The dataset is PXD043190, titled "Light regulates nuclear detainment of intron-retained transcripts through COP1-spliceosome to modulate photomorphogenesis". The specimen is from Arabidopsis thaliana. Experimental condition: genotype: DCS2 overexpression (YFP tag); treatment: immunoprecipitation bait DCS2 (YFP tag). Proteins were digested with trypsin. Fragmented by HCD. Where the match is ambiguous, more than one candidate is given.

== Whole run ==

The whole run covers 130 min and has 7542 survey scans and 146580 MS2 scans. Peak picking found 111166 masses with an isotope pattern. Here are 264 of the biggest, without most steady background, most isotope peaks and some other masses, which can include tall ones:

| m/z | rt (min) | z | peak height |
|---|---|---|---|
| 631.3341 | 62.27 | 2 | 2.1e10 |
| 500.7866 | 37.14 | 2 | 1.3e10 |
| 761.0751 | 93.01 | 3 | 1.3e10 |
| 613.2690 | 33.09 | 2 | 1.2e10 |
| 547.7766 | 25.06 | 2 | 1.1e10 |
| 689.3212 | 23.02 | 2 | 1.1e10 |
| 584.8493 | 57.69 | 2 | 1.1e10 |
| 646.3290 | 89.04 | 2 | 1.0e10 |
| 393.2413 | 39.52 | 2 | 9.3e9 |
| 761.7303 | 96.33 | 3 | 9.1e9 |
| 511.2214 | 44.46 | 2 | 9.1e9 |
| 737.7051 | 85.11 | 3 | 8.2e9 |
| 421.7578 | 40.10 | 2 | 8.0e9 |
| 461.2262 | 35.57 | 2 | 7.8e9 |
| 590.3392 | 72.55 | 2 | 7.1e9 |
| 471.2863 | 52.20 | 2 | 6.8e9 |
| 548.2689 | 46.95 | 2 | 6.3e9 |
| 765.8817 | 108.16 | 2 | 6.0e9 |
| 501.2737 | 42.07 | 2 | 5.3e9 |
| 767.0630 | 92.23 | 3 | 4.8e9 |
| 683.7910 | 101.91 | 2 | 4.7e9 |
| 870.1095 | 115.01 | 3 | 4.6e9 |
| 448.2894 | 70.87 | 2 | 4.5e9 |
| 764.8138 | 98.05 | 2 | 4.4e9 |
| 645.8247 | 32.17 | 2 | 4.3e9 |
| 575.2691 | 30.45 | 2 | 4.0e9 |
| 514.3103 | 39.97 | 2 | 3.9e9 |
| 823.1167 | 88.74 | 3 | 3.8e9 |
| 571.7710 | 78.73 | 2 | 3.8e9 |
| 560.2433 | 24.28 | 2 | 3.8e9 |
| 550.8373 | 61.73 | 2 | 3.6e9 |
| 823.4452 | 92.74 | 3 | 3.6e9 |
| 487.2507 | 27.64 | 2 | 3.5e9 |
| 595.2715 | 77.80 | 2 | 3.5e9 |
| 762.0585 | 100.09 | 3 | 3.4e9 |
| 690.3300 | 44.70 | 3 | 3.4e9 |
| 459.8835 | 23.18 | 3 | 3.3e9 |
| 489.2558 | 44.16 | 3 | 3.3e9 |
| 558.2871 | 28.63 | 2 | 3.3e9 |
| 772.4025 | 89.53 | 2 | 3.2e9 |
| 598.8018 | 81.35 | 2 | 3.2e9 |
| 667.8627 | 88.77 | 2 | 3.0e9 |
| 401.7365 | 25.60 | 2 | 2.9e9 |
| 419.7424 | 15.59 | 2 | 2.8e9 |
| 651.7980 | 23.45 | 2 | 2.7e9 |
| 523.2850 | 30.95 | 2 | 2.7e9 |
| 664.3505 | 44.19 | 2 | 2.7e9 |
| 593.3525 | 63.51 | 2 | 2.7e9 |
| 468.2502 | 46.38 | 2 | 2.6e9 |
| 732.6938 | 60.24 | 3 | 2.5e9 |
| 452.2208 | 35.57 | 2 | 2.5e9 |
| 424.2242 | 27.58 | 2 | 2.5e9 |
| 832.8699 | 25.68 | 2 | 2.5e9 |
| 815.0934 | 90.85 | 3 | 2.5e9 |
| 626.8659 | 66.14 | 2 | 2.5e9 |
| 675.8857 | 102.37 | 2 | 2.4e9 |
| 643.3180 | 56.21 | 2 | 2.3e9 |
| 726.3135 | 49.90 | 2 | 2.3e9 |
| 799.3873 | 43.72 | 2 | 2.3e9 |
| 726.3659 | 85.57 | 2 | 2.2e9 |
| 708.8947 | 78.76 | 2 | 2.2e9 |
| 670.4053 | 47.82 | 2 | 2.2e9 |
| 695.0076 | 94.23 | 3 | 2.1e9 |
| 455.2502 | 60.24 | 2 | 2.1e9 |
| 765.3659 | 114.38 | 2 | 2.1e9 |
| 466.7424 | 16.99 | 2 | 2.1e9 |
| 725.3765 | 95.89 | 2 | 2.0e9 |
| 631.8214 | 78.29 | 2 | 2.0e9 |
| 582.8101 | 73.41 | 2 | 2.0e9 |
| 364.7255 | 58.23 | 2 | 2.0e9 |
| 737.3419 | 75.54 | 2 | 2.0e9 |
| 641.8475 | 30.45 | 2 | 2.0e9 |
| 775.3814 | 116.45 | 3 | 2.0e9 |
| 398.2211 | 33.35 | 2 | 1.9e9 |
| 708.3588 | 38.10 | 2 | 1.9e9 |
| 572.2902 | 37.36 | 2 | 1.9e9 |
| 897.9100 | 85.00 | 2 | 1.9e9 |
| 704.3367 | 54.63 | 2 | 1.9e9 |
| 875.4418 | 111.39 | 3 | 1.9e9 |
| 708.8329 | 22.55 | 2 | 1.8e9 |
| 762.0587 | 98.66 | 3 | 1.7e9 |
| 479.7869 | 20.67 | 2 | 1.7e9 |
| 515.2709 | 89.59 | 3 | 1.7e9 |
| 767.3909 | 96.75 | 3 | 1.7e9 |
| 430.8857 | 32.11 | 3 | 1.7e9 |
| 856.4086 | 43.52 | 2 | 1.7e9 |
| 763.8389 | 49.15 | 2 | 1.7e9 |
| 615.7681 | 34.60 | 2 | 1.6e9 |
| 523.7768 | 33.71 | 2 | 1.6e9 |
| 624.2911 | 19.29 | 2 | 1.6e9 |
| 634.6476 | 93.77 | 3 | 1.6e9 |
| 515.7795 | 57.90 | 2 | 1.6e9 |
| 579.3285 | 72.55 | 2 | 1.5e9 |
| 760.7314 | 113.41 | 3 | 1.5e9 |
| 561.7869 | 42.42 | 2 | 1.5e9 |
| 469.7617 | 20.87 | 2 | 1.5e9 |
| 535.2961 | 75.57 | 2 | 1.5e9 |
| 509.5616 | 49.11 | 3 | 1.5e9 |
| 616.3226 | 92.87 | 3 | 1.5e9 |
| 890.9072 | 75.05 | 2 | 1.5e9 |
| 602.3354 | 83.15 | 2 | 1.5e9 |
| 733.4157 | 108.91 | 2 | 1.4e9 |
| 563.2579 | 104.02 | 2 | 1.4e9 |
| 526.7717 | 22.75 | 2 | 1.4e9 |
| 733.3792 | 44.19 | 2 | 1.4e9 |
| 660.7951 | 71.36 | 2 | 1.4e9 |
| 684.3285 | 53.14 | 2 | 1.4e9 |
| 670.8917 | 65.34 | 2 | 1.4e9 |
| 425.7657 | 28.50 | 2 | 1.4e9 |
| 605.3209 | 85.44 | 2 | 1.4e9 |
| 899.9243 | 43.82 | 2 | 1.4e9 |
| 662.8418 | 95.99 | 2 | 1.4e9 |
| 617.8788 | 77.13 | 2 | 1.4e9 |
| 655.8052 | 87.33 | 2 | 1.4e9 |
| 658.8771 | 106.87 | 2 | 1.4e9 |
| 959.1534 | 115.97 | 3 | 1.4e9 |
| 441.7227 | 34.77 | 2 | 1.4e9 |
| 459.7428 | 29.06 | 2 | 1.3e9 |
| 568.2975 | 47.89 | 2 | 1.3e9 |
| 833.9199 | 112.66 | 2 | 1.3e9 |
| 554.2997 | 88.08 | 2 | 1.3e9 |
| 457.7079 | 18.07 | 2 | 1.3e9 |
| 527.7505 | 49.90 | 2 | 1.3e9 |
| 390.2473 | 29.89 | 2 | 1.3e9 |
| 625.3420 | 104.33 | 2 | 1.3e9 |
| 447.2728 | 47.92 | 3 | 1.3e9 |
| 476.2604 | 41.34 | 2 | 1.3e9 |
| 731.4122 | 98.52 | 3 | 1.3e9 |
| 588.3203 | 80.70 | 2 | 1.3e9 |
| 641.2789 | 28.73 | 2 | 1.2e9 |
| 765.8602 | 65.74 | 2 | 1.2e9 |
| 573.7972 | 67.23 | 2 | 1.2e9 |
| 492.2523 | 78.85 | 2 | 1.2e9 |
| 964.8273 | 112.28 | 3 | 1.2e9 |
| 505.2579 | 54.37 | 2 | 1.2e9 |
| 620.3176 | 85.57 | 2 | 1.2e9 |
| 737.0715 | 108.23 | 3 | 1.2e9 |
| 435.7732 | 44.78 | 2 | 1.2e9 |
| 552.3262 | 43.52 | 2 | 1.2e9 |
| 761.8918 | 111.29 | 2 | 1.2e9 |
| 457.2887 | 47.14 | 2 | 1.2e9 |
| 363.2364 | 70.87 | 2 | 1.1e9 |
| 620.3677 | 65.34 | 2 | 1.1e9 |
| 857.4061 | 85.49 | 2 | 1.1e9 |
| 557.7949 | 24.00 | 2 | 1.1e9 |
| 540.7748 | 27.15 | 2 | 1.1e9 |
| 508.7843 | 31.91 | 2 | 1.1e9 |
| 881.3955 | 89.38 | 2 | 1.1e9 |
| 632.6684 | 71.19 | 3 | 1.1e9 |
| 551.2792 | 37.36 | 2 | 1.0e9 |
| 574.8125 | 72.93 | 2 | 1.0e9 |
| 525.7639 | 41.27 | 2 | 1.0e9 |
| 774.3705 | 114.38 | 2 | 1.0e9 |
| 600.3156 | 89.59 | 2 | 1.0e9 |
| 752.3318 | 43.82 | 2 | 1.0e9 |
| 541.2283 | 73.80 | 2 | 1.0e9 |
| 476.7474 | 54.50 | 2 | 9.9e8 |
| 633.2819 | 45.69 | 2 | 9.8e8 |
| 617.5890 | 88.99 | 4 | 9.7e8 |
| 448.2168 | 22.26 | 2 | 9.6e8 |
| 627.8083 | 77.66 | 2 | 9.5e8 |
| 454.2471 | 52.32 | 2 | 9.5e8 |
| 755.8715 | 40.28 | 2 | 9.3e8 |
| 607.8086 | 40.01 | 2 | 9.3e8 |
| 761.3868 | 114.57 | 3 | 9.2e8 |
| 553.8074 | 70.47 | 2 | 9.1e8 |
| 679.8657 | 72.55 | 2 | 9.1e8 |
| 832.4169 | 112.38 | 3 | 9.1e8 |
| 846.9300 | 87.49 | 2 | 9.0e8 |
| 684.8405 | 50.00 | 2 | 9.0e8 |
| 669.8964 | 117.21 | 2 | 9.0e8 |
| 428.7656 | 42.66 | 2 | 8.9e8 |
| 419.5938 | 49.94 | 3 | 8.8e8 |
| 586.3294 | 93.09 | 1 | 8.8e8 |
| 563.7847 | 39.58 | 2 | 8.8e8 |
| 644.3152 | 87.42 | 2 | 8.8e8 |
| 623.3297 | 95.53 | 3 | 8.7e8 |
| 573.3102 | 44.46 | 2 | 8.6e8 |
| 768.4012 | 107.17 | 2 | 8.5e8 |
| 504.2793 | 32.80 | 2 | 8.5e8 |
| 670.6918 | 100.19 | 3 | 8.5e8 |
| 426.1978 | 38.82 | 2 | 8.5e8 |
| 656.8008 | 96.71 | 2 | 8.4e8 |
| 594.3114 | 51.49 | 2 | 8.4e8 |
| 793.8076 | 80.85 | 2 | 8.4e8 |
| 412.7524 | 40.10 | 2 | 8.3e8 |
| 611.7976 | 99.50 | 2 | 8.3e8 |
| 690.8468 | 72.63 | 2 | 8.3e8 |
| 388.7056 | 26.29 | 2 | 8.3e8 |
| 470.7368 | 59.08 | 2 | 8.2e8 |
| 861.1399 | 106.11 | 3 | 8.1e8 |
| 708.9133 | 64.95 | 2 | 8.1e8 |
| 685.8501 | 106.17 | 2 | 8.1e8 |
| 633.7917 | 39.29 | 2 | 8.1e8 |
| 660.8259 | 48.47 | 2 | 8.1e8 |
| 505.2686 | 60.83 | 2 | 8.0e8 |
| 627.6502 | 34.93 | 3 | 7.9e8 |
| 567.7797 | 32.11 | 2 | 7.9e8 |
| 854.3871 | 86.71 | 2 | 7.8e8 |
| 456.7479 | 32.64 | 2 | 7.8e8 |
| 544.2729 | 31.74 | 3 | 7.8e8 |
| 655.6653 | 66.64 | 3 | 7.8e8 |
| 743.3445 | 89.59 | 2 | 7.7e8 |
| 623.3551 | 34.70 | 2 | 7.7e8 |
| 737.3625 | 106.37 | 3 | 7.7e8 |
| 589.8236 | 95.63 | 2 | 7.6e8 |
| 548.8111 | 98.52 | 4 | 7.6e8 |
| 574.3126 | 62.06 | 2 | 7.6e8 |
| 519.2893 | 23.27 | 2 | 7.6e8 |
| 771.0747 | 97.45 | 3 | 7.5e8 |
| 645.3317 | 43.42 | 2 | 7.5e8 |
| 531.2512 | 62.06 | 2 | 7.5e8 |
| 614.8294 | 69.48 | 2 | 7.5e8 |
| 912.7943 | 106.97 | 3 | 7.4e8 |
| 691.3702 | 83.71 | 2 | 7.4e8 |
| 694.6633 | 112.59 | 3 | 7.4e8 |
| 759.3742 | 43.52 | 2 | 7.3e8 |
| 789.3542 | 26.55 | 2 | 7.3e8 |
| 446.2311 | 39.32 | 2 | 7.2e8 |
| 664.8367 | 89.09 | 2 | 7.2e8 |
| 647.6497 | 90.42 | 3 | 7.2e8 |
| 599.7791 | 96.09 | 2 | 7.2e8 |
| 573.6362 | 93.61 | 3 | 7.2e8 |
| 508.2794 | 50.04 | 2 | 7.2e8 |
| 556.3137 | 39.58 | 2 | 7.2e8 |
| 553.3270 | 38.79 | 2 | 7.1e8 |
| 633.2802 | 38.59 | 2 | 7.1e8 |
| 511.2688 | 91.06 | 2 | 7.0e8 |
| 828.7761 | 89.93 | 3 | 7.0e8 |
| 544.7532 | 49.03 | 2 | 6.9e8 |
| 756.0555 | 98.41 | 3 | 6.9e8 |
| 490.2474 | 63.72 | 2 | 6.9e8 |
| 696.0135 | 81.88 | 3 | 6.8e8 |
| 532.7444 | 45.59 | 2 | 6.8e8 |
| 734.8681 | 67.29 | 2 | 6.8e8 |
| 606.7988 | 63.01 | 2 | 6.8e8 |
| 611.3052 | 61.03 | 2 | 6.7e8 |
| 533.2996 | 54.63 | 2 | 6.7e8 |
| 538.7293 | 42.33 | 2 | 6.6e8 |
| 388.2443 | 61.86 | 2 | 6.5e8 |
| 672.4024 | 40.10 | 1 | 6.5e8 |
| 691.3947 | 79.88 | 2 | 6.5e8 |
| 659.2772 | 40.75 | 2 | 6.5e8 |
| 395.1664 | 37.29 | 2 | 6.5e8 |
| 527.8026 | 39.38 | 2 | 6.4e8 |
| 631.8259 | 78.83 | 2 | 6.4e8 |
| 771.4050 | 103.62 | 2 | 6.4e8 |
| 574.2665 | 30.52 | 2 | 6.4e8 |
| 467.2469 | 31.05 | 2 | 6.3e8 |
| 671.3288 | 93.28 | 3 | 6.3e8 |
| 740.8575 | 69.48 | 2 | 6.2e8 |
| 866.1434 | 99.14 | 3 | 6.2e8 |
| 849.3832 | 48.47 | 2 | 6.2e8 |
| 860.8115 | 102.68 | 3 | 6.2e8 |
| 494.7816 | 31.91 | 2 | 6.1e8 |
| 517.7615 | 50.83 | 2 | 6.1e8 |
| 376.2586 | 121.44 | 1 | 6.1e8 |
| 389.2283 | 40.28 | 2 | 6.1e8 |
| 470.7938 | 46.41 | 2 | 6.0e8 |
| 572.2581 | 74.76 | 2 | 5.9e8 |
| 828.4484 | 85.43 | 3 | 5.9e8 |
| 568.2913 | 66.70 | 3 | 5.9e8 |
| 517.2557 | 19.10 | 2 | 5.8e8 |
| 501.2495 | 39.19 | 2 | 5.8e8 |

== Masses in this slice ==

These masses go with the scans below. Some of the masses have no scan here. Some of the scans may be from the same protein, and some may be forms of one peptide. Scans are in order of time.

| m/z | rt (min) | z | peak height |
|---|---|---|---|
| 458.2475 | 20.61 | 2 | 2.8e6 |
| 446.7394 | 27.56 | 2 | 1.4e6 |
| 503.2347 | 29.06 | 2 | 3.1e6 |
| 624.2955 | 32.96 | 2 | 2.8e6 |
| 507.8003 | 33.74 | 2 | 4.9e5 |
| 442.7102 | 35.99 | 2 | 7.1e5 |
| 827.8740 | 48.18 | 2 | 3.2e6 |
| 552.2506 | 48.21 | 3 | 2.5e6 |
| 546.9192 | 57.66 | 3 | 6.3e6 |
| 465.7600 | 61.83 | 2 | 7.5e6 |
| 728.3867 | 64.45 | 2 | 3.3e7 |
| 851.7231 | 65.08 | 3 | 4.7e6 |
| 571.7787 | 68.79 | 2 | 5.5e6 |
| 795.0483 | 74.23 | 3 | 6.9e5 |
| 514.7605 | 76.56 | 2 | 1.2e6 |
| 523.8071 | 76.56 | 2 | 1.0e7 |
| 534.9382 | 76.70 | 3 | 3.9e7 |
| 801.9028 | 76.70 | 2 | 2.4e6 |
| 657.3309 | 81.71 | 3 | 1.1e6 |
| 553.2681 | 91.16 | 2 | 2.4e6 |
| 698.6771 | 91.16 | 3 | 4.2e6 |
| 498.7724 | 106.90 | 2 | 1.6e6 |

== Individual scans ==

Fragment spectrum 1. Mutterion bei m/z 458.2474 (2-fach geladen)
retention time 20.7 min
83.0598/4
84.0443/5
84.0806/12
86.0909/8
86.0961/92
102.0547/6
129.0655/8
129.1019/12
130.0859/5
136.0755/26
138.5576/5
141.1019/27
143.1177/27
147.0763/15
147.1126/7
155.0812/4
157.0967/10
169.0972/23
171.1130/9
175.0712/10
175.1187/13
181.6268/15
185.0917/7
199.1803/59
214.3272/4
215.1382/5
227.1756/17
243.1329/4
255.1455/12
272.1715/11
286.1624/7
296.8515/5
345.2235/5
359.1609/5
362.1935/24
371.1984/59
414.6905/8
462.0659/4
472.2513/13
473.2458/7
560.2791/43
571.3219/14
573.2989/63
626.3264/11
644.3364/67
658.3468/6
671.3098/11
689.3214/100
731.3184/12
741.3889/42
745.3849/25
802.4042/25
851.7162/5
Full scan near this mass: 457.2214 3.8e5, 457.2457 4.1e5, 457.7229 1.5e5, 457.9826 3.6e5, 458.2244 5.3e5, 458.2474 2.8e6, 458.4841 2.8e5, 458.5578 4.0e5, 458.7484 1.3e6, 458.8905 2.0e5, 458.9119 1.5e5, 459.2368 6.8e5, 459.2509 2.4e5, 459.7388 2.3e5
Identified fragments:
* 84.0443 = Imm-E-H2O
* 86.0961 = Imm-L/I
* 102.0547 = Imm-E
* 157.0967 = internal SP-CO
* 175.1187 = y1
* 185.0917 = internal SP
* 199.1803 = a2
* 215.1382 = internal LE-CO
* 227.1756 = b2
* 243.1329 = internal LE
* 255.1455 = y2-NH3
* 272.1715 = y2
* 473.2458 = y4
* 560.2791 = y5
* 671.3098 = y6-H2O
* 689.3214 = y6
* 802.4042 = y7
Best candidate: LLESNSPR (99%)
Source protein: Nuclear pore complex protein NUP155 (NUP155, F4HXV6)

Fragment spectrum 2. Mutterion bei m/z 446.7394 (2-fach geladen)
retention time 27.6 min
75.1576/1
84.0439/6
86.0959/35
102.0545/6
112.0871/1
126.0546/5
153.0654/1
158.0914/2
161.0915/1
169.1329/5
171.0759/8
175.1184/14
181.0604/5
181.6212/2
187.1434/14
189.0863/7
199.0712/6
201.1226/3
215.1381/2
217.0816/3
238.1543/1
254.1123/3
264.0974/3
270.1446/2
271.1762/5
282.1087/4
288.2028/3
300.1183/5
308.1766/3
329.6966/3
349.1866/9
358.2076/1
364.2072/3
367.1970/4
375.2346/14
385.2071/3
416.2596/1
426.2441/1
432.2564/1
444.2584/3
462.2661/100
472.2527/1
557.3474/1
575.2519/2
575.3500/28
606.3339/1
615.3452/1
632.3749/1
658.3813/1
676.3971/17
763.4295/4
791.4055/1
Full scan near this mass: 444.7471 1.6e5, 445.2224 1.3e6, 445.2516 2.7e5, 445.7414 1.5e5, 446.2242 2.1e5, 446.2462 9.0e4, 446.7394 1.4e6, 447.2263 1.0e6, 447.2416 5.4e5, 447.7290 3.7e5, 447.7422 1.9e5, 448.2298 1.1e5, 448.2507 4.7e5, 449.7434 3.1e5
Identified fragments:
* 84.0439 = Imm-E-H2O
* 86.0959 = Imm-L/I
* 102.0545 = a1
* 112.0871 = Imm-R-NH3
* 158.0914 = y1-NH3
* 175.1184 = y1
* 187.1434 = internal TI-CO
* 189.0863 = a2
* 199.0712 = b2-H2O
* 201.1226 = internal IS
* 215.1381 = internal TI
* 217.0816 = b2
* 271.1762 = y2-NH3
* 288.2028 = y2
* 300.1183 = b3-H2O
* 329.6966 = y6-H2O++
* 358.2076 = y3-NH3
* 375.2346 = y3
* 444.2584 = y4-H2O
* 462.2661 = y4
* 575.3500 = y5
* 658.3813 = y6-H2O
* 676.3971 = y6
* 763.4295 = y7
Best candidate: ESTISSLR (99%)
Source protein: Coatomer subunit epsilon-1 (At1g30630, Q9SA78)

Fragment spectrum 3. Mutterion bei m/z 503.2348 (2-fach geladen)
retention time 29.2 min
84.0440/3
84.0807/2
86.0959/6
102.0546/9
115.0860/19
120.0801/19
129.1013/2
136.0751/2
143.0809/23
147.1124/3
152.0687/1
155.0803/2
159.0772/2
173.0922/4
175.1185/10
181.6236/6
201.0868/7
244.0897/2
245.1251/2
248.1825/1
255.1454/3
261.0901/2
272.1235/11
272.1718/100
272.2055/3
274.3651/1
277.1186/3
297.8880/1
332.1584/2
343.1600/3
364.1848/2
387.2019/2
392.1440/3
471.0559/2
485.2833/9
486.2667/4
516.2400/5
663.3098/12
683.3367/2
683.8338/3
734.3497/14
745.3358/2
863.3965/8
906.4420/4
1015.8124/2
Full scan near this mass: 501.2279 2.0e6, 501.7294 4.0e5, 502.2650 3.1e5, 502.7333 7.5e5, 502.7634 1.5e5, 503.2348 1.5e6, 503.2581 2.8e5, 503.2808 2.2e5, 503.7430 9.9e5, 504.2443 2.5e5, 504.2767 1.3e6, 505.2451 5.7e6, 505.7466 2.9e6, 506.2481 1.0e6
Identified fragments:
* 84.0440 = Imm-E-H2O
* 102.0546 = Imm-E
* 115.0860 = a2
* 120.0801 = Imm-F
* 143.0809 = b2
* 173.0922 = internal AE-CO
* 175.1185 = y1
* 201.0868 = internal AE
* 255.1454 = y2-NH3
* 272.1235 = b3
* 272.1718 = y2
* 277.1186 = internal FE
* 332.1584 = y5++
* 343.1600 = b4
* 387.2019 = y3
* 392.1440 = internal FED
* 516.2400 = y4
* 663.3098 = y5
* 734.3497 = y6
* 863.3965 = y7
Best candidate: AAEAFEDPR (99%)
Source protein: Nuclear pore complex protein NUP155 (NUP155, F4HXV6)

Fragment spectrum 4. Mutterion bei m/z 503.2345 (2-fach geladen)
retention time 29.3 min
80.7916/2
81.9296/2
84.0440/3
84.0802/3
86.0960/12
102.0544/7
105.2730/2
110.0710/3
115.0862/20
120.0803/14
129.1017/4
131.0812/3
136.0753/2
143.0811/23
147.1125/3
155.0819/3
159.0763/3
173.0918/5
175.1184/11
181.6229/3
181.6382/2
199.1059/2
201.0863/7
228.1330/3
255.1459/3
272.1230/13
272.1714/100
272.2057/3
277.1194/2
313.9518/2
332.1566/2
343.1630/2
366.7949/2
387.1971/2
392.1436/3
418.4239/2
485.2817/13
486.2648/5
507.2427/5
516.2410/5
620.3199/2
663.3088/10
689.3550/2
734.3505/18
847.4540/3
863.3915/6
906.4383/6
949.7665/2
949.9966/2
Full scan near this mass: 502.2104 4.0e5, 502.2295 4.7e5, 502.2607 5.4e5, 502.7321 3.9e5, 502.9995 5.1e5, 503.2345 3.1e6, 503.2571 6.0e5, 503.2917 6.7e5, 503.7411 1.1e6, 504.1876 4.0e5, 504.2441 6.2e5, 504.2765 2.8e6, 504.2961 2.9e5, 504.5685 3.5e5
The same precursor as scan 3 and at about the same time. Shared peaks include scan 3's y1, y2, y3, y4, y5, y5++, y6 and y7.
Identified fragments:
* 84.0440 = Imm-E-H2O
* 102.0544 = Imm-E
* 115.0862 = a2
* 120.0803 = Imm-F
* 143.0811 = b2
* 173.0918 = internal AE-CO
* 175.1184 = y1
* 201.0863 = internal AE
* 255.1459 = y2-NH3
* 272.1230 = b3
* 272.1714 = y2
* 277.1194 = internal FE
* 332.1566 = y5++
* 343.1630 = b4
* 387.1971 = y3
* 392.1436 = internal FED
* 516.2410 = y4
* 663.3088 = y5
* 734.3505 = y6
* 863.3915 = y7
Best candidate: AAEAFEDPR (99%)
Source protein: Nuclear pore complex protein NUP155 (NUP155, F4HXV6)

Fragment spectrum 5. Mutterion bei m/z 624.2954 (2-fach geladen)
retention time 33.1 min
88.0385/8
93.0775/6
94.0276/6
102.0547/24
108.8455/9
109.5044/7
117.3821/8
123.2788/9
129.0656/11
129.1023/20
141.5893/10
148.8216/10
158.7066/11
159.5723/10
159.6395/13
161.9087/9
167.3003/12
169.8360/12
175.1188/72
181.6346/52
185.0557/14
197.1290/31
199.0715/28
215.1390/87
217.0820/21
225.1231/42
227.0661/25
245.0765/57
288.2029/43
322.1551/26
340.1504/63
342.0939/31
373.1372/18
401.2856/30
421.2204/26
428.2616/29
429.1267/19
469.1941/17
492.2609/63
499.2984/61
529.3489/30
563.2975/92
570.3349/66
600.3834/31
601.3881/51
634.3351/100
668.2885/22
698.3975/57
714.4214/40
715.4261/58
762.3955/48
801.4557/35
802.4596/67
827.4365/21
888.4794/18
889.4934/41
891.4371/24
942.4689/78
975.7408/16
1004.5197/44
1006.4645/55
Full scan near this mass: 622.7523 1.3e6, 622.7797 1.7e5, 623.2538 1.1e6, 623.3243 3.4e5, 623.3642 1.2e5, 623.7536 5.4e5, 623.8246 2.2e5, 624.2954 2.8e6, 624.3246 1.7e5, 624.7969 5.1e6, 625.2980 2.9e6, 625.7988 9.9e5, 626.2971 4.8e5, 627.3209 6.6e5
Identified fragments:
* 88.0385 = Imm-D
* 102.0547 = a1
* 175.1188 = y1
* 217.0820 = a2
* 227.0661 = b2-H2O
* 245.0765 = b2
* 288.2029 = y2
* 342.0939 = b3-H2O
* 401.2856 = y3
* 429.1267 = b4-H2O
* 529.3489 = y4
* 600.3834 = y5
* 714.4214 = y6
* 801.4557 = y7
* 888.4794 = y8
Best candidate: EDDSSNAQLLR (99%)
Source protein: Fe(2+) transport protein 1 (IRT1, Q38856)
Looks chimeric with: ELDEQAAAVM(ox)R/2 at m/z 624.80, with y2 322.1551, y3 421.2204, y4 492.2609, y5 563.2975, y6 634.3351, y7 762.3955, y8 891.4371, y9 1006.4645

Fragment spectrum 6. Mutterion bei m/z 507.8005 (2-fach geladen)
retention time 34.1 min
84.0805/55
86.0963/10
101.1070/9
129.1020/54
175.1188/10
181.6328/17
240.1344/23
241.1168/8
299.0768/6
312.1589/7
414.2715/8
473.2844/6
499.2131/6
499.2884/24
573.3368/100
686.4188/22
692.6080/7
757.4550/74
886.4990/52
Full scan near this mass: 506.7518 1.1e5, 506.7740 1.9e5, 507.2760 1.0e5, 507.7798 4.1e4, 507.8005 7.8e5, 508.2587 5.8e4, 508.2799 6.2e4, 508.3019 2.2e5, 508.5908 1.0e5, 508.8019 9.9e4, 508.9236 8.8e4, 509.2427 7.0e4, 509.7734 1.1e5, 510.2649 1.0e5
Identified fragments:
* 84.0805 = Imm-K-NH3
* 86.0963 = Imm-L/I
* 101.1070 = a1
* 175.1188 = y1
* 240.1344 = b2-H2O
* 241.1168 = b2-NH3
* 312.1589 = b3-NH3
* 499.2884 = precursor-NH3++
* 573.3368 = y5
* 686.4188 = y6
* 757.4550 = y7
* 886.4990 = y8
Best candidate: KEALPSLTR (99%)
Source protein: Conserved oligomeric Golgi complex subunit 3 (COG3, F4HQ84)

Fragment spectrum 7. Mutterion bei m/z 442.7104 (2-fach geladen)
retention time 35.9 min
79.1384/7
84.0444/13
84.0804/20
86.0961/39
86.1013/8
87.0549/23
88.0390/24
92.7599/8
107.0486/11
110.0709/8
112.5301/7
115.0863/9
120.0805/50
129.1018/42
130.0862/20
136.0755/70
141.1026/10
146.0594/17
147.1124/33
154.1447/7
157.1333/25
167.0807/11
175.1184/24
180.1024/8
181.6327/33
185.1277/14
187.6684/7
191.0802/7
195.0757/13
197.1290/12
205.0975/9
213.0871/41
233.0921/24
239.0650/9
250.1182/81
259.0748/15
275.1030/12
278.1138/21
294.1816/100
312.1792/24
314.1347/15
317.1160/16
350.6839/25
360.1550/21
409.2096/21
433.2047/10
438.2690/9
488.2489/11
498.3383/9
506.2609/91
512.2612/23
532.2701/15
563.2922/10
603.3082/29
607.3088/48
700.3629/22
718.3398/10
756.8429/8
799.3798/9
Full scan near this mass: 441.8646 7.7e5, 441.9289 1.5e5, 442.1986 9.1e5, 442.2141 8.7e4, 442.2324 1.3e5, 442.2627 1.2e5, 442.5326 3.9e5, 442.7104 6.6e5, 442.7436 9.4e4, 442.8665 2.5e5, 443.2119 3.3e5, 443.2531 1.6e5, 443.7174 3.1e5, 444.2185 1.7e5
Identified fragments:
* 84.0804 = Imm-K-NH3
* 87.0549 = a1
* 88.0390 = Imm-D
* 120.0805 = Imm-F
* 129.1018 = y1-H2O
* 130.0862 = y1-NH3
* 136.0755 = Imm-Y
* 147.1124 = y1
* 213.0871 = internal PD
* 250.1182 = a2
* 278.1138 = b2
* 294.1816 = y2
* 314.1347 = internal TPD
* 360.1550 = internal PDF
* 409.2096 = y3
* 488.2489 = y4-H2O
* 506.2609 = y4
* 607.3088 = y5
Best candidate: NYTPDFK (99%)
Source protein: 3-ketoacyl-CoA synthase 8 (KCS8, Q4V3C9)

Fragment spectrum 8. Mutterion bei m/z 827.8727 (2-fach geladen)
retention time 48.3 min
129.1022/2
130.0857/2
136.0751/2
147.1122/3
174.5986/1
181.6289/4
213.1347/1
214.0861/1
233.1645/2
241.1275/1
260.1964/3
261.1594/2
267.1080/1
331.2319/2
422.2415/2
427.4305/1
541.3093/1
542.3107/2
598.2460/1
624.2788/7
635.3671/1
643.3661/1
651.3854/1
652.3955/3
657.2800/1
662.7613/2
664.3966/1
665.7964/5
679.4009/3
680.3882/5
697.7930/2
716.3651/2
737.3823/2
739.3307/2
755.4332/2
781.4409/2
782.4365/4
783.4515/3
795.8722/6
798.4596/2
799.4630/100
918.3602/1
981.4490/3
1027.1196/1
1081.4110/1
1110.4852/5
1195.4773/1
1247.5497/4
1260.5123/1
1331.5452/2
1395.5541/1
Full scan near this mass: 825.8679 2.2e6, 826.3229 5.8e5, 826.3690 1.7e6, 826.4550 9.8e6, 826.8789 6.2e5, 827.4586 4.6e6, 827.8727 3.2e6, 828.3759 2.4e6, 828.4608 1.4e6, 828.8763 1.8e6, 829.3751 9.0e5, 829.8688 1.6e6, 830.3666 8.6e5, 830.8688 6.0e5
Identified fragments:
* 129.1022 = y1-H2O
* 130.0857 = y1-NH3
* 136.0751 = Imm-Y
* 147.1122 = y1
* 233.1645 = a2
* 260.1964 = y2
* 261.1594 = b2
* 331.2319 = y3
* 598.2460 = b9++
* 624.2788 = y10++
* 662.7613 = b10++
* 665.7964 = y11-CH4SO++
* 697.7930 = y11++
* 737.3823 = y6
* 795.8722 = precursor-CH4SO++
* 918.3602 = b7
* 981.4490 = y8
* 1081.4110 = b8
* 1110.4852 = y9
* 1195.4773 = b9
* 1247.5497 = y10
* 1260.5123 = b10-CH4SO
* 1331.5452 = b11-CH4SO
* 1395.5541 = b11
Best candidate: IFM(ox)HEEDYNEALK (99%)
Source protein: Coatomer subunit epsilon-1 (At1g30630, Q9SA78)

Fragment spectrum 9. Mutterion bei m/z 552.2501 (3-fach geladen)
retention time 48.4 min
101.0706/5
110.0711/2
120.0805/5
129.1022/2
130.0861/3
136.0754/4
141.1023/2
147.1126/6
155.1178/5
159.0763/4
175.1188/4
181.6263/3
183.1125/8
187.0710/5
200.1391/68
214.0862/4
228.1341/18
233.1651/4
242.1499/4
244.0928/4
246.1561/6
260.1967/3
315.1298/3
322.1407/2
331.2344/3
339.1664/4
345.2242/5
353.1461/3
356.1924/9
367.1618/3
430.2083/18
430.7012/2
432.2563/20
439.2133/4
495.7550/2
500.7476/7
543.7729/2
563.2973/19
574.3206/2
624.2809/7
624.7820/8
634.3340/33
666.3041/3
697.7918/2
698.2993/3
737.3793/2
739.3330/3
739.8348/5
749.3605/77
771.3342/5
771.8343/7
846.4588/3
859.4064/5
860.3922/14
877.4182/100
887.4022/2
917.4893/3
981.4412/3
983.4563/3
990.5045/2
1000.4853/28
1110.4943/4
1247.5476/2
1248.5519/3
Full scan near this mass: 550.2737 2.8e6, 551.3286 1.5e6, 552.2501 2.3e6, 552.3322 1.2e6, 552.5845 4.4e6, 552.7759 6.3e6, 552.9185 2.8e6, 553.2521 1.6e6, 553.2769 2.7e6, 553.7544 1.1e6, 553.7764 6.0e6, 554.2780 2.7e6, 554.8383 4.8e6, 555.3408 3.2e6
Same neutral mass as scan 8, in a different charge state and at about the same time. The peaks in common include that scan's y2, y3, y6, y8, y9, y10, y10++ and y11++.
Identified fragments:
* 110.0711 = Imm-H
* 120.0805 = Imm-F
* 129.1022 = y1-H2O
* 130.0861 = y1-NH3
* 136.0754 = Imm-Y
* 147.1126 = y1
* 233.1651 = a2
* 260.1967 = y2
* 331.2344 = y3
* 574.3206 = y5
* 624.2809 = y10++
* 624.7820 = y10++ iso1
* 697.7918 = y11++
* 698.2993 = y11++ iso1
* 737.3793 = y6
* 739.3330 = y12-CH4SO++
* 739.8348 = y12-CH4SO++ iso1
* 771.3342 = y12++
* 771.8343 = y12++ iso1
* 981.4412 = y8
* 1110.4943 = y9
* 1247.5476 = y10
* 1248.5519 = y10 iso1
Best candidate: IFM(ox)HEEDYNEALK (90%)
Source protein: Coatomer subunit epsilon-1 (At1g30630, Q9SA78)

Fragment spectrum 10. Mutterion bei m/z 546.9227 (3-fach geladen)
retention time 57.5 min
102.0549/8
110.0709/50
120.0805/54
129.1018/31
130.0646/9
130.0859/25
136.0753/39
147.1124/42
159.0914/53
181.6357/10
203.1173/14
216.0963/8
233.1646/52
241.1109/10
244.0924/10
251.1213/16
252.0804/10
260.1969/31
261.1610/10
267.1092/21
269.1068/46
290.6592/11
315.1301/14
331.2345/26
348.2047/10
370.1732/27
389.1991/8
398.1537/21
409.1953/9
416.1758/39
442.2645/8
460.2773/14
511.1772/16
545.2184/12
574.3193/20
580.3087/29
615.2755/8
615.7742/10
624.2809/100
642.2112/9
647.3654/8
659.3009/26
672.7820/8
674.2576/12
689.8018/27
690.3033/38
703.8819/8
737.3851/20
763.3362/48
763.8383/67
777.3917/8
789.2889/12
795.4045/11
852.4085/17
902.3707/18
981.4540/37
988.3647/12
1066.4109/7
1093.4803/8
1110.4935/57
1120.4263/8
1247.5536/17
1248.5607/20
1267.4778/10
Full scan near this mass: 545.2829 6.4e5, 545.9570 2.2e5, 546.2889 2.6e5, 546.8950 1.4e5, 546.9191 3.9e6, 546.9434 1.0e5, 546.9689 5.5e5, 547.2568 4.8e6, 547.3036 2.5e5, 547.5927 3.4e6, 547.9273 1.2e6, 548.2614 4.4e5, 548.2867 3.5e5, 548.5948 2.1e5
Against scan 9, the neutral mass is about 15.98 Da lighter. Shared peaks include scan 9's y2, y3, y5, y6, y8, y9, y10 and y10++. Moved by the same mass, divided by the ion's charge: scan 9's y11++ to 689.8018, y12++ to 763.3362.
Identified fragments:
* 102.0549 = Imm-E
* 110.0709 = Imm-H
* 120.0805 = Imm-F
* 129.1018 = y1-H2O
* 130.0859 = y1-NH3
* 136.0753 = Imm-Y
* 147.1124 = y1
* 216.0963 = internal NE-CO
* 233.1646 = a2
* 241.1109 = internal MH-CO
* 244.0924 = internal NE
* 260.1969 = y2
* 261.1610 = b2
* 267.1092 = internal HE
* 269.1068 = internal MH
* 315.1301 = internal NEA
* 331.2345 = y3
* 416.1758 = internal FMH
* 442.2645 = y4-H2O
* 460.2773 = y4
* 511.1772 = internal HEED
* 545.2184 = internal FMHE
* 574.3193 = y5
* 615.2755 = y10-H2O++
* 615.7742 = y10-H2O++ iso1
* 624.2809 = y10++
* 689.8018 = y11++
* 690.3033 = y11++ iso1
* 737.3851 = y6
* 763.3362 = y12++
* 763.8383 = y12++ iso1
* 852.4085 = y7
* 902.3707 = b7
* 981.4540 = y8
* 1110.4935 = y9
* 1247.5536 = y10
* 1248.5607 = y10 iso1
Best candidate: IFMHEEDYNEALK (90%)
Source protein: Coatomer subunit epsilon-1 (At1g30630, Q9SA78)

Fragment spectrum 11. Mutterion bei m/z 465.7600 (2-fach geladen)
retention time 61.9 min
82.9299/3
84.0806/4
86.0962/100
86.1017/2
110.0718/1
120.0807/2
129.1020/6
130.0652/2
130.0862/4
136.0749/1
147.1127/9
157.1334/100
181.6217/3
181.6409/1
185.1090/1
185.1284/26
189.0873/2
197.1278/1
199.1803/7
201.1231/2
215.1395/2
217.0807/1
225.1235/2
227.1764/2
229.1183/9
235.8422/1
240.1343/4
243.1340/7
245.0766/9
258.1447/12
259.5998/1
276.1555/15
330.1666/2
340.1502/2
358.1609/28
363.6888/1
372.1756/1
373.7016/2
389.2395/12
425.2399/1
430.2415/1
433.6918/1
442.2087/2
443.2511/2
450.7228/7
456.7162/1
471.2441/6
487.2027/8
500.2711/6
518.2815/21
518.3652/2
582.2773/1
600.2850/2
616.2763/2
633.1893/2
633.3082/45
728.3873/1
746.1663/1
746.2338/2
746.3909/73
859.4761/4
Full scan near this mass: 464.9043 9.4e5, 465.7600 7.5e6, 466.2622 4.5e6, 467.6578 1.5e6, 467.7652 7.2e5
Identified fragments:
* 84.0806 = Imm-K-NH3
* 86.0962 = Imm-L/I
* 129.1020 = y1-H2O
* 130.0862 = y1-NH3
* 147.1127 = y1
* 157.1334 = a2
* 185.1284 = b2
* 199.1803 = internal LI-CO
* 201.1231 = internal ID-CO
* 215.1395 = internal EL-CO
* 217.0807 = internal DE-CO
* 225.1235 = internal EL-H2O
* 227.1764 = internal LI
* 229.1183 = internal ID
* 243.1340 = internal EL
* 245.0766 = internal DE
* 258.1447 = y2-H2O
* 276.1555 = y2
* 340.1502 = internal IDE-H2O
* 358.1609 = internal IDE
* 372.1756 = internal ELE
* 373.7016 = y6++
* 389.2395 = y3
* 430.2415 = y7++
* 471.2441 = internal LIDE
* 487.2027 = internal DELE
* 500.2711 = y4-H2O
* 518.2815 = y4
* 616.2763 = y5-NH3
* 633.3082 = y5
* 728.3873 = y6-H2O
* 746.3909 = y6
* 859.4761 = y7
Best candidate: ALIDELEK (99%)
Source protein: 3-ketoacyl-CoA synthase 8 (KCS8, Q4V3C9)

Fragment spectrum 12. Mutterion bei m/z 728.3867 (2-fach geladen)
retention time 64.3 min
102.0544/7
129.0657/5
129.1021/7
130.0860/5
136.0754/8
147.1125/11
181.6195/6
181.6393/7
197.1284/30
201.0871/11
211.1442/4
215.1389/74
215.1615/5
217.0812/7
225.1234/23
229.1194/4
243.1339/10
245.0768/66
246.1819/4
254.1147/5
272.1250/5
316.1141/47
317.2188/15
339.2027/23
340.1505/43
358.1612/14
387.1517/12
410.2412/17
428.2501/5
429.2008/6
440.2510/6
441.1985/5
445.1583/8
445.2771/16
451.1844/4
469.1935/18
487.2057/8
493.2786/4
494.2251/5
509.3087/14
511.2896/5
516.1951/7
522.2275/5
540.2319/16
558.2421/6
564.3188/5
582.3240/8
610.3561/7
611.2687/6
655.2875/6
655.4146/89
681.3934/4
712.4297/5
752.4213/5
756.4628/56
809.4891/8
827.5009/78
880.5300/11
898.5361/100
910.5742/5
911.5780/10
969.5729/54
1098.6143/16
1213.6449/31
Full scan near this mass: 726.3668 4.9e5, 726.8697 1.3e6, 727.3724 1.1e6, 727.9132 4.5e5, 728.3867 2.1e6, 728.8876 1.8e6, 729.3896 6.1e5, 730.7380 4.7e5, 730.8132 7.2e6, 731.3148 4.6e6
Identified fragments:
* 102.0544 = a1
* 129.1021 = y1-H2O
* 130.0860 = y1-NH3
* 147.1125 = y1
* 201.0871 = internal EA
* 211.1442 = internal PL
* 215.1389 = a2
* 217.0812 = internal DE-CO
* 225.1234 = b2-H2O
* 229.1194 = internal ID
* 243.1339 = b2
* 245.0768 = internal DE
* 246.1819 = y2
* 254.1147 = internal EAA-H2O
* 272.1250 = internal EAA
* 316.1141 = internal DEA
* 317.2188 = y3
* 339.2027 = internal PLQ
* 340.1505 = b3-H2O
* 358.1612 = b3
* 387.1517 = internal DEAA
* 410.2412 = internal PLQA
* 428.2501 = y4-NH3
* 429.2008 = internal IDEA
* 440.2510 = internal TPLQ
* 445.2771 = y4
* 469.1935 = b4-H2O
* 487.2057 = b4
* 509.3087 = internal PLQAV
* 540.2319 = b5-H2O
* 558.2421 = b5
* 611.2687 = b6-H2O
* 655.4146 = y6
* 756.4628 = y7
* 809.4891 = y8-H2O
* 827.5009 = y8
* 880.5300 = y9-H2O
* 898.5361 = y9
* 969.5729 = y10
* 1098.6143 = y11
* 1213.6449 = y12
Best candidate: EIDEAAATPLQAVK (99%)
Source protein: Coatomer subunit epsilon-1 (At1g30630, Q9SA78)

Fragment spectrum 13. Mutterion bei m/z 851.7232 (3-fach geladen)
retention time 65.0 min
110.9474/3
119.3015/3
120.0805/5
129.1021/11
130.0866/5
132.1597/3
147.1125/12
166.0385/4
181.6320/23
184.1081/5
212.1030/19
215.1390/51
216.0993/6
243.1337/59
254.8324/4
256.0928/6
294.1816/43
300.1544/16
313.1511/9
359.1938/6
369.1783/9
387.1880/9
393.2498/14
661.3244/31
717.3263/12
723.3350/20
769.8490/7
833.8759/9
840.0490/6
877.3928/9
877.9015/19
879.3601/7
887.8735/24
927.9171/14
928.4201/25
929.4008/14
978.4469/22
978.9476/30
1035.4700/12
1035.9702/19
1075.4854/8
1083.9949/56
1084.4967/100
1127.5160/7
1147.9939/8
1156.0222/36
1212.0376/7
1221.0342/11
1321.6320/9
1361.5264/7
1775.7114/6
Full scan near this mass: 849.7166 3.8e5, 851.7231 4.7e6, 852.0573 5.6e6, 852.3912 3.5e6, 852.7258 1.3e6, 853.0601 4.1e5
Identified fragments:
* 120.0805 = Imm-F
* 129.1021 = y1-H2O
* 130.0866 = y1-NH3
* 147.1125 = y1
* 184.1081 = internal PN-CO
* 212.1030 = internal PN
* 215.1390 = a2
* 216.0993 = internal NT
* 243.1337 = b2
* 294.1816 = y2
* 300.1544 = b3
* 313.1511 = internal PNT
* 359.1938 = a4
* 369.1783 = b4-H2O
* 387.1880 = b4
* 393.2498 = y3
* 661.3244 = y11++
* 833.8759 = y14++
* 877.3928 = y15++
* 877.9015 = y15++ iso1
* 927.9171 = y16++
* 928.4201 = y16++ iso1
* 978.4469 = y17++
* 978.9476 = y17++ iso1
* 1035.4700 = y18++
* 1035.9702 = y18++ iso1
* 1075.4854 = y19-NH3++
* 1083.9949 = y19++
* 1084.4967 = y19++ iso1
* 1127.5160 = y20++
* 1156.0222 = y21++
* 1212.0376 = y22-NH3++
* 1321.6320 = y11
Best candidate: LEGSPNTTSETDLRDDENADVFK (99%)
Source protein: Conserved oligomeric Golgi complex subunit 3 (COG3, F4HQ84)

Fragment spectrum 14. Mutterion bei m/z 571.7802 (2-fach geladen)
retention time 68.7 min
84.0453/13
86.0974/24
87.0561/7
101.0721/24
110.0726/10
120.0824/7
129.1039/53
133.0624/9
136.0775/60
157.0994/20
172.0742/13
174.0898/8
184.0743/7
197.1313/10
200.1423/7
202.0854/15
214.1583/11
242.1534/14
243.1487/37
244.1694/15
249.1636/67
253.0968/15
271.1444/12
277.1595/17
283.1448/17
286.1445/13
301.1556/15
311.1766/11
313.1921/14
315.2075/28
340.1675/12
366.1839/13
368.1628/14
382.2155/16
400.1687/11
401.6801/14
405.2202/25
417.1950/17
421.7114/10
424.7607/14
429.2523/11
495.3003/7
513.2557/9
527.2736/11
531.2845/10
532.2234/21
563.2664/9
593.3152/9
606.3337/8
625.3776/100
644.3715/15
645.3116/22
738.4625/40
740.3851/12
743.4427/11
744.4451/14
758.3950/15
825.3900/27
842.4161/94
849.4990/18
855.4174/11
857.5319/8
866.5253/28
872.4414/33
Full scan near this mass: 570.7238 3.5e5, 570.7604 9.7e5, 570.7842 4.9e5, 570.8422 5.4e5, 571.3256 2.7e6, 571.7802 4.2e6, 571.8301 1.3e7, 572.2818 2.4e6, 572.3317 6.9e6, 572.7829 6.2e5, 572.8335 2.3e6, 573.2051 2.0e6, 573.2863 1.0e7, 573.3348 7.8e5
Identified fragments:
* 86.0974 = Imm-L/I
* 87.0561 = a2
* 110.0726 = Imm-H
* 120.0824 = Imm-F
* 133.0624 = y1
* 172.0742 = b3
* 243.1487 = a4
* 271.1444 = b4
* 368.1628 = b5-NH3
* 400.1687 = y3-NH3
* 417.1950 = y3
* 532.2234 = y4
* 645.3116 = y5
* 740.3851 = y6-H2O
* 758.3950 = y6
* 855.4174 = y7-NH3
* 872.4414 = y7
Best candidate: GGGVNLIDHFN (99%)
Source protein: hypothetical protein (AT9943_LOCUS12992, A0A7G2ES21)

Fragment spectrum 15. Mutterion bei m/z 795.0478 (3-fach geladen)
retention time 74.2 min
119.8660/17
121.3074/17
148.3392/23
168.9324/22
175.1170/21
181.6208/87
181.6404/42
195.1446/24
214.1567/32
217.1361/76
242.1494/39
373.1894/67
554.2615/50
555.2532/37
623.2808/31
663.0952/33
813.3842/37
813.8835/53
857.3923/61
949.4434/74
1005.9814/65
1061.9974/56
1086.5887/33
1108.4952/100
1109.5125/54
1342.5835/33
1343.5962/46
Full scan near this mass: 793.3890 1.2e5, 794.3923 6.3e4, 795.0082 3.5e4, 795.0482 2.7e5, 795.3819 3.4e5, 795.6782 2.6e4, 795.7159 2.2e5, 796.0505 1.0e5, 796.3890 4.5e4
Identified fragments: no assignments
Best candidate: no confident match

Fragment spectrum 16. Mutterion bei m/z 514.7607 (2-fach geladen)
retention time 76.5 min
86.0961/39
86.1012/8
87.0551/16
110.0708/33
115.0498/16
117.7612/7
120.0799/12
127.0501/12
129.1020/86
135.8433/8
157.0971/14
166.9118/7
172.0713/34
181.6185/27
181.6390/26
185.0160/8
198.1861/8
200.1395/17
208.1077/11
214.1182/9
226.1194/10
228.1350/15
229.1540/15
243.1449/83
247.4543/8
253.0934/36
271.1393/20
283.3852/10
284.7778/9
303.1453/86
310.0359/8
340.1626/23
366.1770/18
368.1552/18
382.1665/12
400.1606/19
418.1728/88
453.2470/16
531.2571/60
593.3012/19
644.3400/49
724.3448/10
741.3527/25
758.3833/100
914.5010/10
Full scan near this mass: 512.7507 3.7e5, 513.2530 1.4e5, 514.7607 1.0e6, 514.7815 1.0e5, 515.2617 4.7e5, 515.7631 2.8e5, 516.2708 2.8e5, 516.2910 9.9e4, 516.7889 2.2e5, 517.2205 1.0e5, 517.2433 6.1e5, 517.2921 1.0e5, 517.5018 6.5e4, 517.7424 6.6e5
Identified fragments:
* 86.0961 = Imm-L/I
* 87.0551 = a2
* 110.0708 = Imm-H
* 115.0498 = b2
* 120.0799 = Imm-F
* 129.1020 = internal GV-CO
* 157.0971 = internal GV
* 172.0713 = b3
* 200.1395 = internal NL-CO
* 214.1182 = internal VN
* 228.1350 = internal NL
* 243.1449 = a4
* 253.0934 = internal DH
* 271.1393 = b4
* 303.1453 = y2
* 366.1770 = internal IDH
* 368.1552 = b5-NH3
* 400.1606 = y3-H2O
* 418.1728 = y3
* 531.2571 = y4
* 644.3400 = y5
* 741.3527 = y6-NH3
* 758.3833 = y6
Best candidate: GGGVNLIDHF (99%)
Source protein: hypothetical protein (AT9943_LOCUS12992, A0A7G2ES21)

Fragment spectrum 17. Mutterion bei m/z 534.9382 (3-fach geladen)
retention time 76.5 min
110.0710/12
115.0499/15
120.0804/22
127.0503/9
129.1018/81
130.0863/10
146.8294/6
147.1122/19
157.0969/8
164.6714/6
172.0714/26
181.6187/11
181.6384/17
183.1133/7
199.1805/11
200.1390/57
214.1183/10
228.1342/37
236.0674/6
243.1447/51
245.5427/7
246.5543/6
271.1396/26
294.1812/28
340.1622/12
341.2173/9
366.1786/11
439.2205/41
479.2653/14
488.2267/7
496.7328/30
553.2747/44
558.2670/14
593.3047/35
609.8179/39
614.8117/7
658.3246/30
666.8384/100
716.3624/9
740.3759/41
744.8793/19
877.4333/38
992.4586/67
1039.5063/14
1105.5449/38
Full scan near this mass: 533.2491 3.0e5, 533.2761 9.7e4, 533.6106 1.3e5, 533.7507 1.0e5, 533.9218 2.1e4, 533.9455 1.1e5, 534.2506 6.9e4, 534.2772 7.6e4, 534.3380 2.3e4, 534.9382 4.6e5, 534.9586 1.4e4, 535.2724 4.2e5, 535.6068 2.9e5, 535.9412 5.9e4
Compared with scan 14, this peptide measures about 460.25 Da heavier. The peaks in common include scan 14's b3 and b4. Shifted by that mass: scan 14's y1 to 593.3047 (y5 here), y3 to 877.4333 (y7 here), y4 to 992.4586 (y8 here), y5 to 1105.5449 (y9 here).
Identified fragments:
* 110.0710 = Imm-H
* 115.0499 = b2
* 120.0804 = Imm-F
* 129.1018 = y1-H2O
* 130.0863 = y1-NH3
* 147.1122 = y1
* 157.0969 = internal GV
* 172.0714 = b3
* 200.1390 = internal NL-CO
* 214.1183 = internal VN
* 228.1342 = internal NL
* 243.1447 = a4
* 271.1396 = b4
* 294.1812 = y2
* 341.2173 = internal NLI
* 366.1786 = internal IDH
* 439.2205 = y7++
* 479.2653 = y4
* 496.7328 = y8++
* 553.2747 = y9++
* 593.3047 = y5
* 609.8179 = y10++
* 658.3246 = y11-NH3++
* 666.8384 = y11++
* 740.3759 = y6
* 744.8793 = y13++
* 877.4333 = y7
* 992.4586 = y8
* 1105.5449 = y9
Best candidate: GGGVNLIDHFNGQFK (99%)
Source protein: hypothetical protein (AT9943_LOCUS12992, A0A7G2ES21)

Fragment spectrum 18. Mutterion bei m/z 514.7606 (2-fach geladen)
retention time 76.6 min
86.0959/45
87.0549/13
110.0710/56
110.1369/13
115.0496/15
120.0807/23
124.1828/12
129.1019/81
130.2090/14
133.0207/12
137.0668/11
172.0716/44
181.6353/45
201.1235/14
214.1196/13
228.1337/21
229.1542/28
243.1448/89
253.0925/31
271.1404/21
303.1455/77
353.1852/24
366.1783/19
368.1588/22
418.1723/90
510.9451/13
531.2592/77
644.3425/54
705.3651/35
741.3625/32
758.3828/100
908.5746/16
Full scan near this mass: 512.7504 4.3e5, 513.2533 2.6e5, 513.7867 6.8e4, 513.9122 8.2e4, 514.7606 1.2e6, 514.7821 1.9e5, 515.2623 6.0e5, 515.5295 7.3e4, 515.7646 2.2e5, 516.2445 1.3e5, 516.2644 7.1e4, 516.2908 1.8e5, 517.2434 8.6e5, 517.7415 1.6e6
The same precursor as scan 16 and at about the same time. The peaks in common include that scan's b2, b3, b4, y2, y3, y4, y5 and y6.
Identified fragments:
* 86.0959 = Imm-L/I
* 87.0549 = a2
* 110.0710 = Imm-H
* 115.0496 = b2
* 120.0807 = Imm-F
* 172.0716 = b3
* 214.1196 = internal VN
* 228.1337 = internal NL
* 243.1448 = a4
* 253.0925 = internal DH
* 271.1404 = b4
* 303.1455 = y2
* 366.1783 = internal IDH
* 368.1588 = b5-NH3
* 418.1723 = y3
* 531.2592 = y4
* 644.3425 = y5
* 741.3625 = y6-NH3
* 758.3828 = y6
Best candidate: GGGVNLIDHF (99%)
Source protein: hypothetical protein (AT9943_LOCUS12992, A0A7G2ES21)

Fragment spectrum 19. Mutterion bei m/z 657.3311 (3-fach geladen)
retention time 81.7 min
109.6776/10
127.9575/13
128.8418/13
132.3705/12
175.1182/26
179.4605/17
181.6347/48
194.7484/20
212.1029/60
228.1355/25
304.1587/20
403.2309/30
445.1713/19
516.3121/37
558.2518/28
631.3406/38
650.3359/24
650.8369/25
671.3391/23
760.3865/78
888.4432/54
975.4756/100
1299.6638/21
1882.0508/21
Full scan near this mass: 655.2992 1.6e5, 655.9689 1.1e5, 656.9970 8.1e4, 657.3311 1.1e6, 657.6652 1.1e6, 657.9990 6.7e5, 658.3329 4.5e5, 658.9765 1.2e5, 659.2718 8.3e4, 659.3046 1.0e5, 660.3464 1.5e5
Identified fragments:
* 175.1182 = y1
* 212.1029 = internal PN
* 228.1355 = b2
* 304.1587 = y2
* 403.2309 = y3
* 445.1713 = internal NNSE
* 516.3121 = y4
* 558.2518 = b5
* 631.3406 = y5
* 650.3359 = y11++
* 650.8369 = y11++ iso1
* 671.3391 = b6
* 760.3865 = y6
* 888.4432 = y7
* 975.4756 = y8
* 1299.6638 = y11
Best candidate: INNSEIPNLSQEDIVER (99%)
Source protein: Coatomer subunit epsilon-1 (At1g30630, Q9SA78)

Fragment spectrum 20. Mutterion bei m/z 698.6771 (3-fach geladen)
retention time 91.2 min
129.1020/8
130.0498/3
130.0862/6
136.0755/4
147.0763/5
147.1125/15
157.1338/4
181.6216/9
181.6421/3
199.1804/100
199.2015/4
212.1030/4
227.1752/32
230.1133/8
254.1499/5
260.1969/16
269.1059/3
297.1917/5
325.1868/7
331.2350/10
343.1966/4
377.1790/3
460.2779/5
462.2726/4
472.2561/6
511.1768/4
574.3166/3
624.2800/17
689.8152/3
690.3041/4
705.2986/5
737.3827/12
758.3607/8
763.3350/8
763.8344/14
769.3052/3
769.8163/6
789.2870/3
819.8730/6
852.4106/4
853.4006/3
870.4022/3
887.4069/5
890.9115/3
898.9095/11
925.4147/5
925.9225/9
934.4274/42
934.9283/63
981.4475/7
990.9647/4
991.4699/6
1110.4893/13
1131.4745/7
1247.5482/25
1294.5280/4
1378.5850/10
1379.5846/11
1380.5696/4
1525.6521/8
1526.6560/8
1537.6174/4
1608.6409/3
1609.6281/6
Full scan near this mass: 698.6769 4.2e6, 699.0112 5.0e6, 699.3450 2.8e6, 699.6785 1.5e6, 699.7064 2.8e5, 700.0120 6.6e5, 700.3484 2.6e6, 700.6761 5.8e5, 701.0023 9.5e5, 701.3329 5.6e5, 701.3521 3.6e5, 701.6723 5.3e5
Against scan 10, the neutral mass is about 455.26 Da heavier. Shared peaks include scan 10's y5, y6, y7, y8, y9, y10, y10++ and y12++.
Identified fragments:
* 129.1020 = y1-H2O
* 130.0862 = y1-NH3
* 136.0755 = Imm-Y
* 147.1125 = y1
* 199.1804 = a2
* 212.1030 = internal AGT-H2O
* 227.1752 = b2
* 230.1133 = internal AGT
* 260.1969 = y2
* 269.1059 = internal MH
* 331.2350 = y3
* 343.1966 = internal IAGT
* 460.2779 = y4
* 511.1768 = internal HEED
* 574.3166 = y5
* 624.2800 = y10++
* 737.3827 = y6
* 763.3350 = y12++
* 763.8344 = y12++ iso1
* 819.8730 = y13++
* 852.4106 = y7
* 870.4022 = y14++
* 898.9095 = y15++
* 925.4147 = y16-H2O++
* 925.9225 = y16-NH3++
* 934.4274 = y16++
* 934.9283 = y16++ iso1
* 981.4475 = y8
* 990.9647 = y17++
* 991.4699 = y17++ iso1
* 1110.4893 = y9
* 1247.5482 = y10
* 1378.5850 = y11
* 1379.5846 = y11 iso1
* 1525.6521 = y12
* 1526.6560 = y12 iso1
Best candidate: LIAGTIFMHEEDYNEALK (99%)
Source protein: Coatomer subunit epsilon-1 (At1g30630, Q9SA78)

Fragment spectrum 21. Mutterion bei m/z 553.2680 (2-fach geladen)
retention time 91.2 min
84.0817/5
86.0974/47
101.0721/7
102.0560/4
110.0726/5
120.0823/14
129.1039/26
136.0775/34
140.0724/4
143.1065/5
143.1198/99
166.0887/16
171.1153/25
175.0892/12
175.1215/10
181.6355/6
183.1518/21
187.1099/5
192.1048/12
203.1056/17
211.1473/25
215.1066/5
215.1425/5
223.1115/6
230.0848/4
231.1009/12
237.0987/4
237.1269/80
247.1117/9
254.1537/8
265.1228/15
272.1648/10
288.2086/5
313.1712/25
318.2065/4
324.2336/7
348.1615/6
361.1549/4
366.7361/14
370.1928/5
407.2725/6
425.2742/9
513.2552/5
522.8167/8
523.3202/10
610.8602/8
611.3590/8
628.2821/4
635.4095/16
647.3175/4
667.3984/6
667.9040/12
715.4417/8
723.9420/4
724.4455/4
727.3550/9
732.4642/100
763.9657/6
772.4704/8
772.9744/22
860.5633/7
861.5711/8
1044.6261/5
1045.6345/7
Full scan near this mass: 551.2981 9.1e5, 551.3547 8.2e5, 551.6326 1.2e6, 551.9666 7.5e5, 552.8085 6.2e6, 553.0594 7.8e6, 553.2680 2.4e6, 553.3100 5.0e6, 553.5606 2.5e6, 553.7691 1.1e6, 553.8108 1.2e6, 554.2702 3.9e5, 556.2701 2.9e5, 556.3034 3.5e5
Identified fragments: no assignments
Best candidate: unassigned

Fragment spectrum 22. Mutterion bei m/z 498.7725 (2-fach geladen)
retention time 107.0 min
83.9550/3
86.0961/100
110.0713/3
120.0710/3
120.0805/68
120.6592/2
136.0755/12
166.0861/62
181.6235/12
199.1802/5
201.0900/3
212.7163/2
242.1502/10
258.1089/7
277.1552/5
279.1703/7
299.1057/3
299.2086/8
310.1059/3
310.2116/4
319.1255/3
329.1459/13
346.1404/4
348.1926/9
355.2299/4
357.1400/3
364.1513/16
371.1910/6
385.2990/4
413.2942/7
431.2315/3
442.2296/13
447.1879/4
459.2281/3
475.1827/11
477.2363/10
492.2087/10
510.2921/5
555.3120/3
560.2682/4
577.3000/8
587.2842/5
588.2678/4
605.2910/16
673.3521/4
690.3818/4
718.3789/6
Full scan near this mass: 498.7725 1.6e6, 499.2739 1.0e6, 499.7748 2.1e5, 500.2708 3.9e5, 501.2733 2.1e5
Identified fragments:
* 86.0961 = Imm-L/I
* 120.0805 = Imm-F
* 136.0755 = Imm-Y
* 166.0861 = y1
* 242.1502 = b2
* 258.1089 = internal QE
* 277.1552 = internal YL
* 279.1703 = y2
* 329.1459 = internal QEA
* 346.1404 = internal EAY-H2O
* 348.1926 = internal AYL
* 364.1513 = internal EAY
* 371.1910 = b3
* 442.2296 = b4
* 477.2363 = internal EAYL
* 492.2087 = internal QEAY
* 555.3120 = y4
* 577.3000 = a5
* 587.2842 = b5-H2O
* 588.2678 = b5-NH3
* 605.2910 = b5
* 690.3818 = a6
* 718.3789 = b6
Best candidate: IQEAYLIF (98%)
Source protein: Coatomer subunit epsilon-1 (At1g30630, Q9SA78) (or a close relative)

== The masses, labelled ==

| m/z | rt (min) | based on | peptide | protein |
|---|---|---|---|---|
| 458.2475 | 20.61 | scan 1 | LLESNSPR | NUP155 |
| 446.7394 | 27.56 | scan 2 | ESTISSLR | At1g30630 |
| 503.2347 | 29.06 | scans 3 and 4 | AAEAFEDPR | NUP155 |
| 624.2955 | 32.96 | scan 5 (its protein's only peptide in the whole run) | EDDSSNAQLLR | IRT1 (rests on one peptide) |
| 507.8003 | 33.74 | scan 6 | KEALPSLTR | COG3 |
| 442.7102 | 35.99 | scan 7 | NYTPDFK | KCS8 |
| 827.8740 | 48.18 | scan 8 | IFM(ox)HEEDYNEALK | At1g30630 |
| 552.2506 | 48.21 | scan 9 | IFM(ox)HEEDYNEALK | At1g30630 |
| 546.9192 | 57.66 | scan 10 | IFMHEEDYNEALK | At1g30630 |
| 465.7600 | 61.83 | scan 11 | ALIDELEK | KCS8 |
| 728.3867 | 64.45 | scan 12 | EIDEAAATPLQAVK | At1g30630 |
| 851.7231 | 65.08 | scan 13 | LEGSPNTTSETDLRDDENADVFK | COG3 |
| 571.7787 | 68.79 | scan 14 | GGGVNLIDHFN | hypothetical protein (A0A7G2ES21) |
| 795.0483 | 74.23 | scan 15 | unknown | - |
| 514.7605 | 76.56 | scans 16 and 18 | GGGVNLIDHF | hypothetical protein (A0A7G2ES21) |
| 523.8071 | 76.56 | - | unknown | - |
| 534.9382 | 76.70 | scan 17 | GGGVNLIDHFNGQFK | hypothetical protein (A0A7G2ES21) |
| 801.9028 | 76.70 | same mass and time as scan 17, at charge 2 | GGGVNLIDHFNGQFK | hypothetical protein (A0A7G2ES21) |
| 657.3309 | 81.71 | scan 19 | INNSEIPNLSQEDIVER | At1g30630 |
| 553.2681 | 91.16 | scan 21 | unknown | - |
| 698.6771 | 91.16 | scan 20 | LIAGTIFMHEEDYNEALK | At1g30630 |
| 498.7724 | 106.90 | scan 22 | IQEAYLIF | At1g30630 (or a close relative) |

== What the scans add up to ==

- Scans 1, 3 and 4: 2 peptides of Nuclear pore complex protein NUP155 (NUP155, F4HXV6). These scans cover residues 558-565 and 606-614 of its 1464 residues.
- Scans 2, 8, 9, 10, 12, 19, 20 and 22: 6 peptides of Coatomer subunit epsilon-1 (At1g30630, Q9SA78). These scans cover residues 26-42, 62-75, 88-95, 111-128 and 188-195 of its 292 residues. 1 of the peptides could also come from a close relative.
- Scans 6 and 13: 2 peptides of Conserved oligomeric Golgi complex subunit 3 (COG3, F4HQ84). These scans cover residues 347-355 and 483-505 of its 784 residues.
- Scans 7 and 11: 2 peptides of 3-ketoacyl-CoA synthase 8 (KCS8, Q4V3C9). These scans cover residues 365-371 and 385-392 of its 481 residues.
- Scans 14, 16, 17 and 18: 3 peptides of hypothetical protein (AT9943_LOCUS12992, A0A7G2ES21). These scans cover residues 278-292 of its 1300 residues.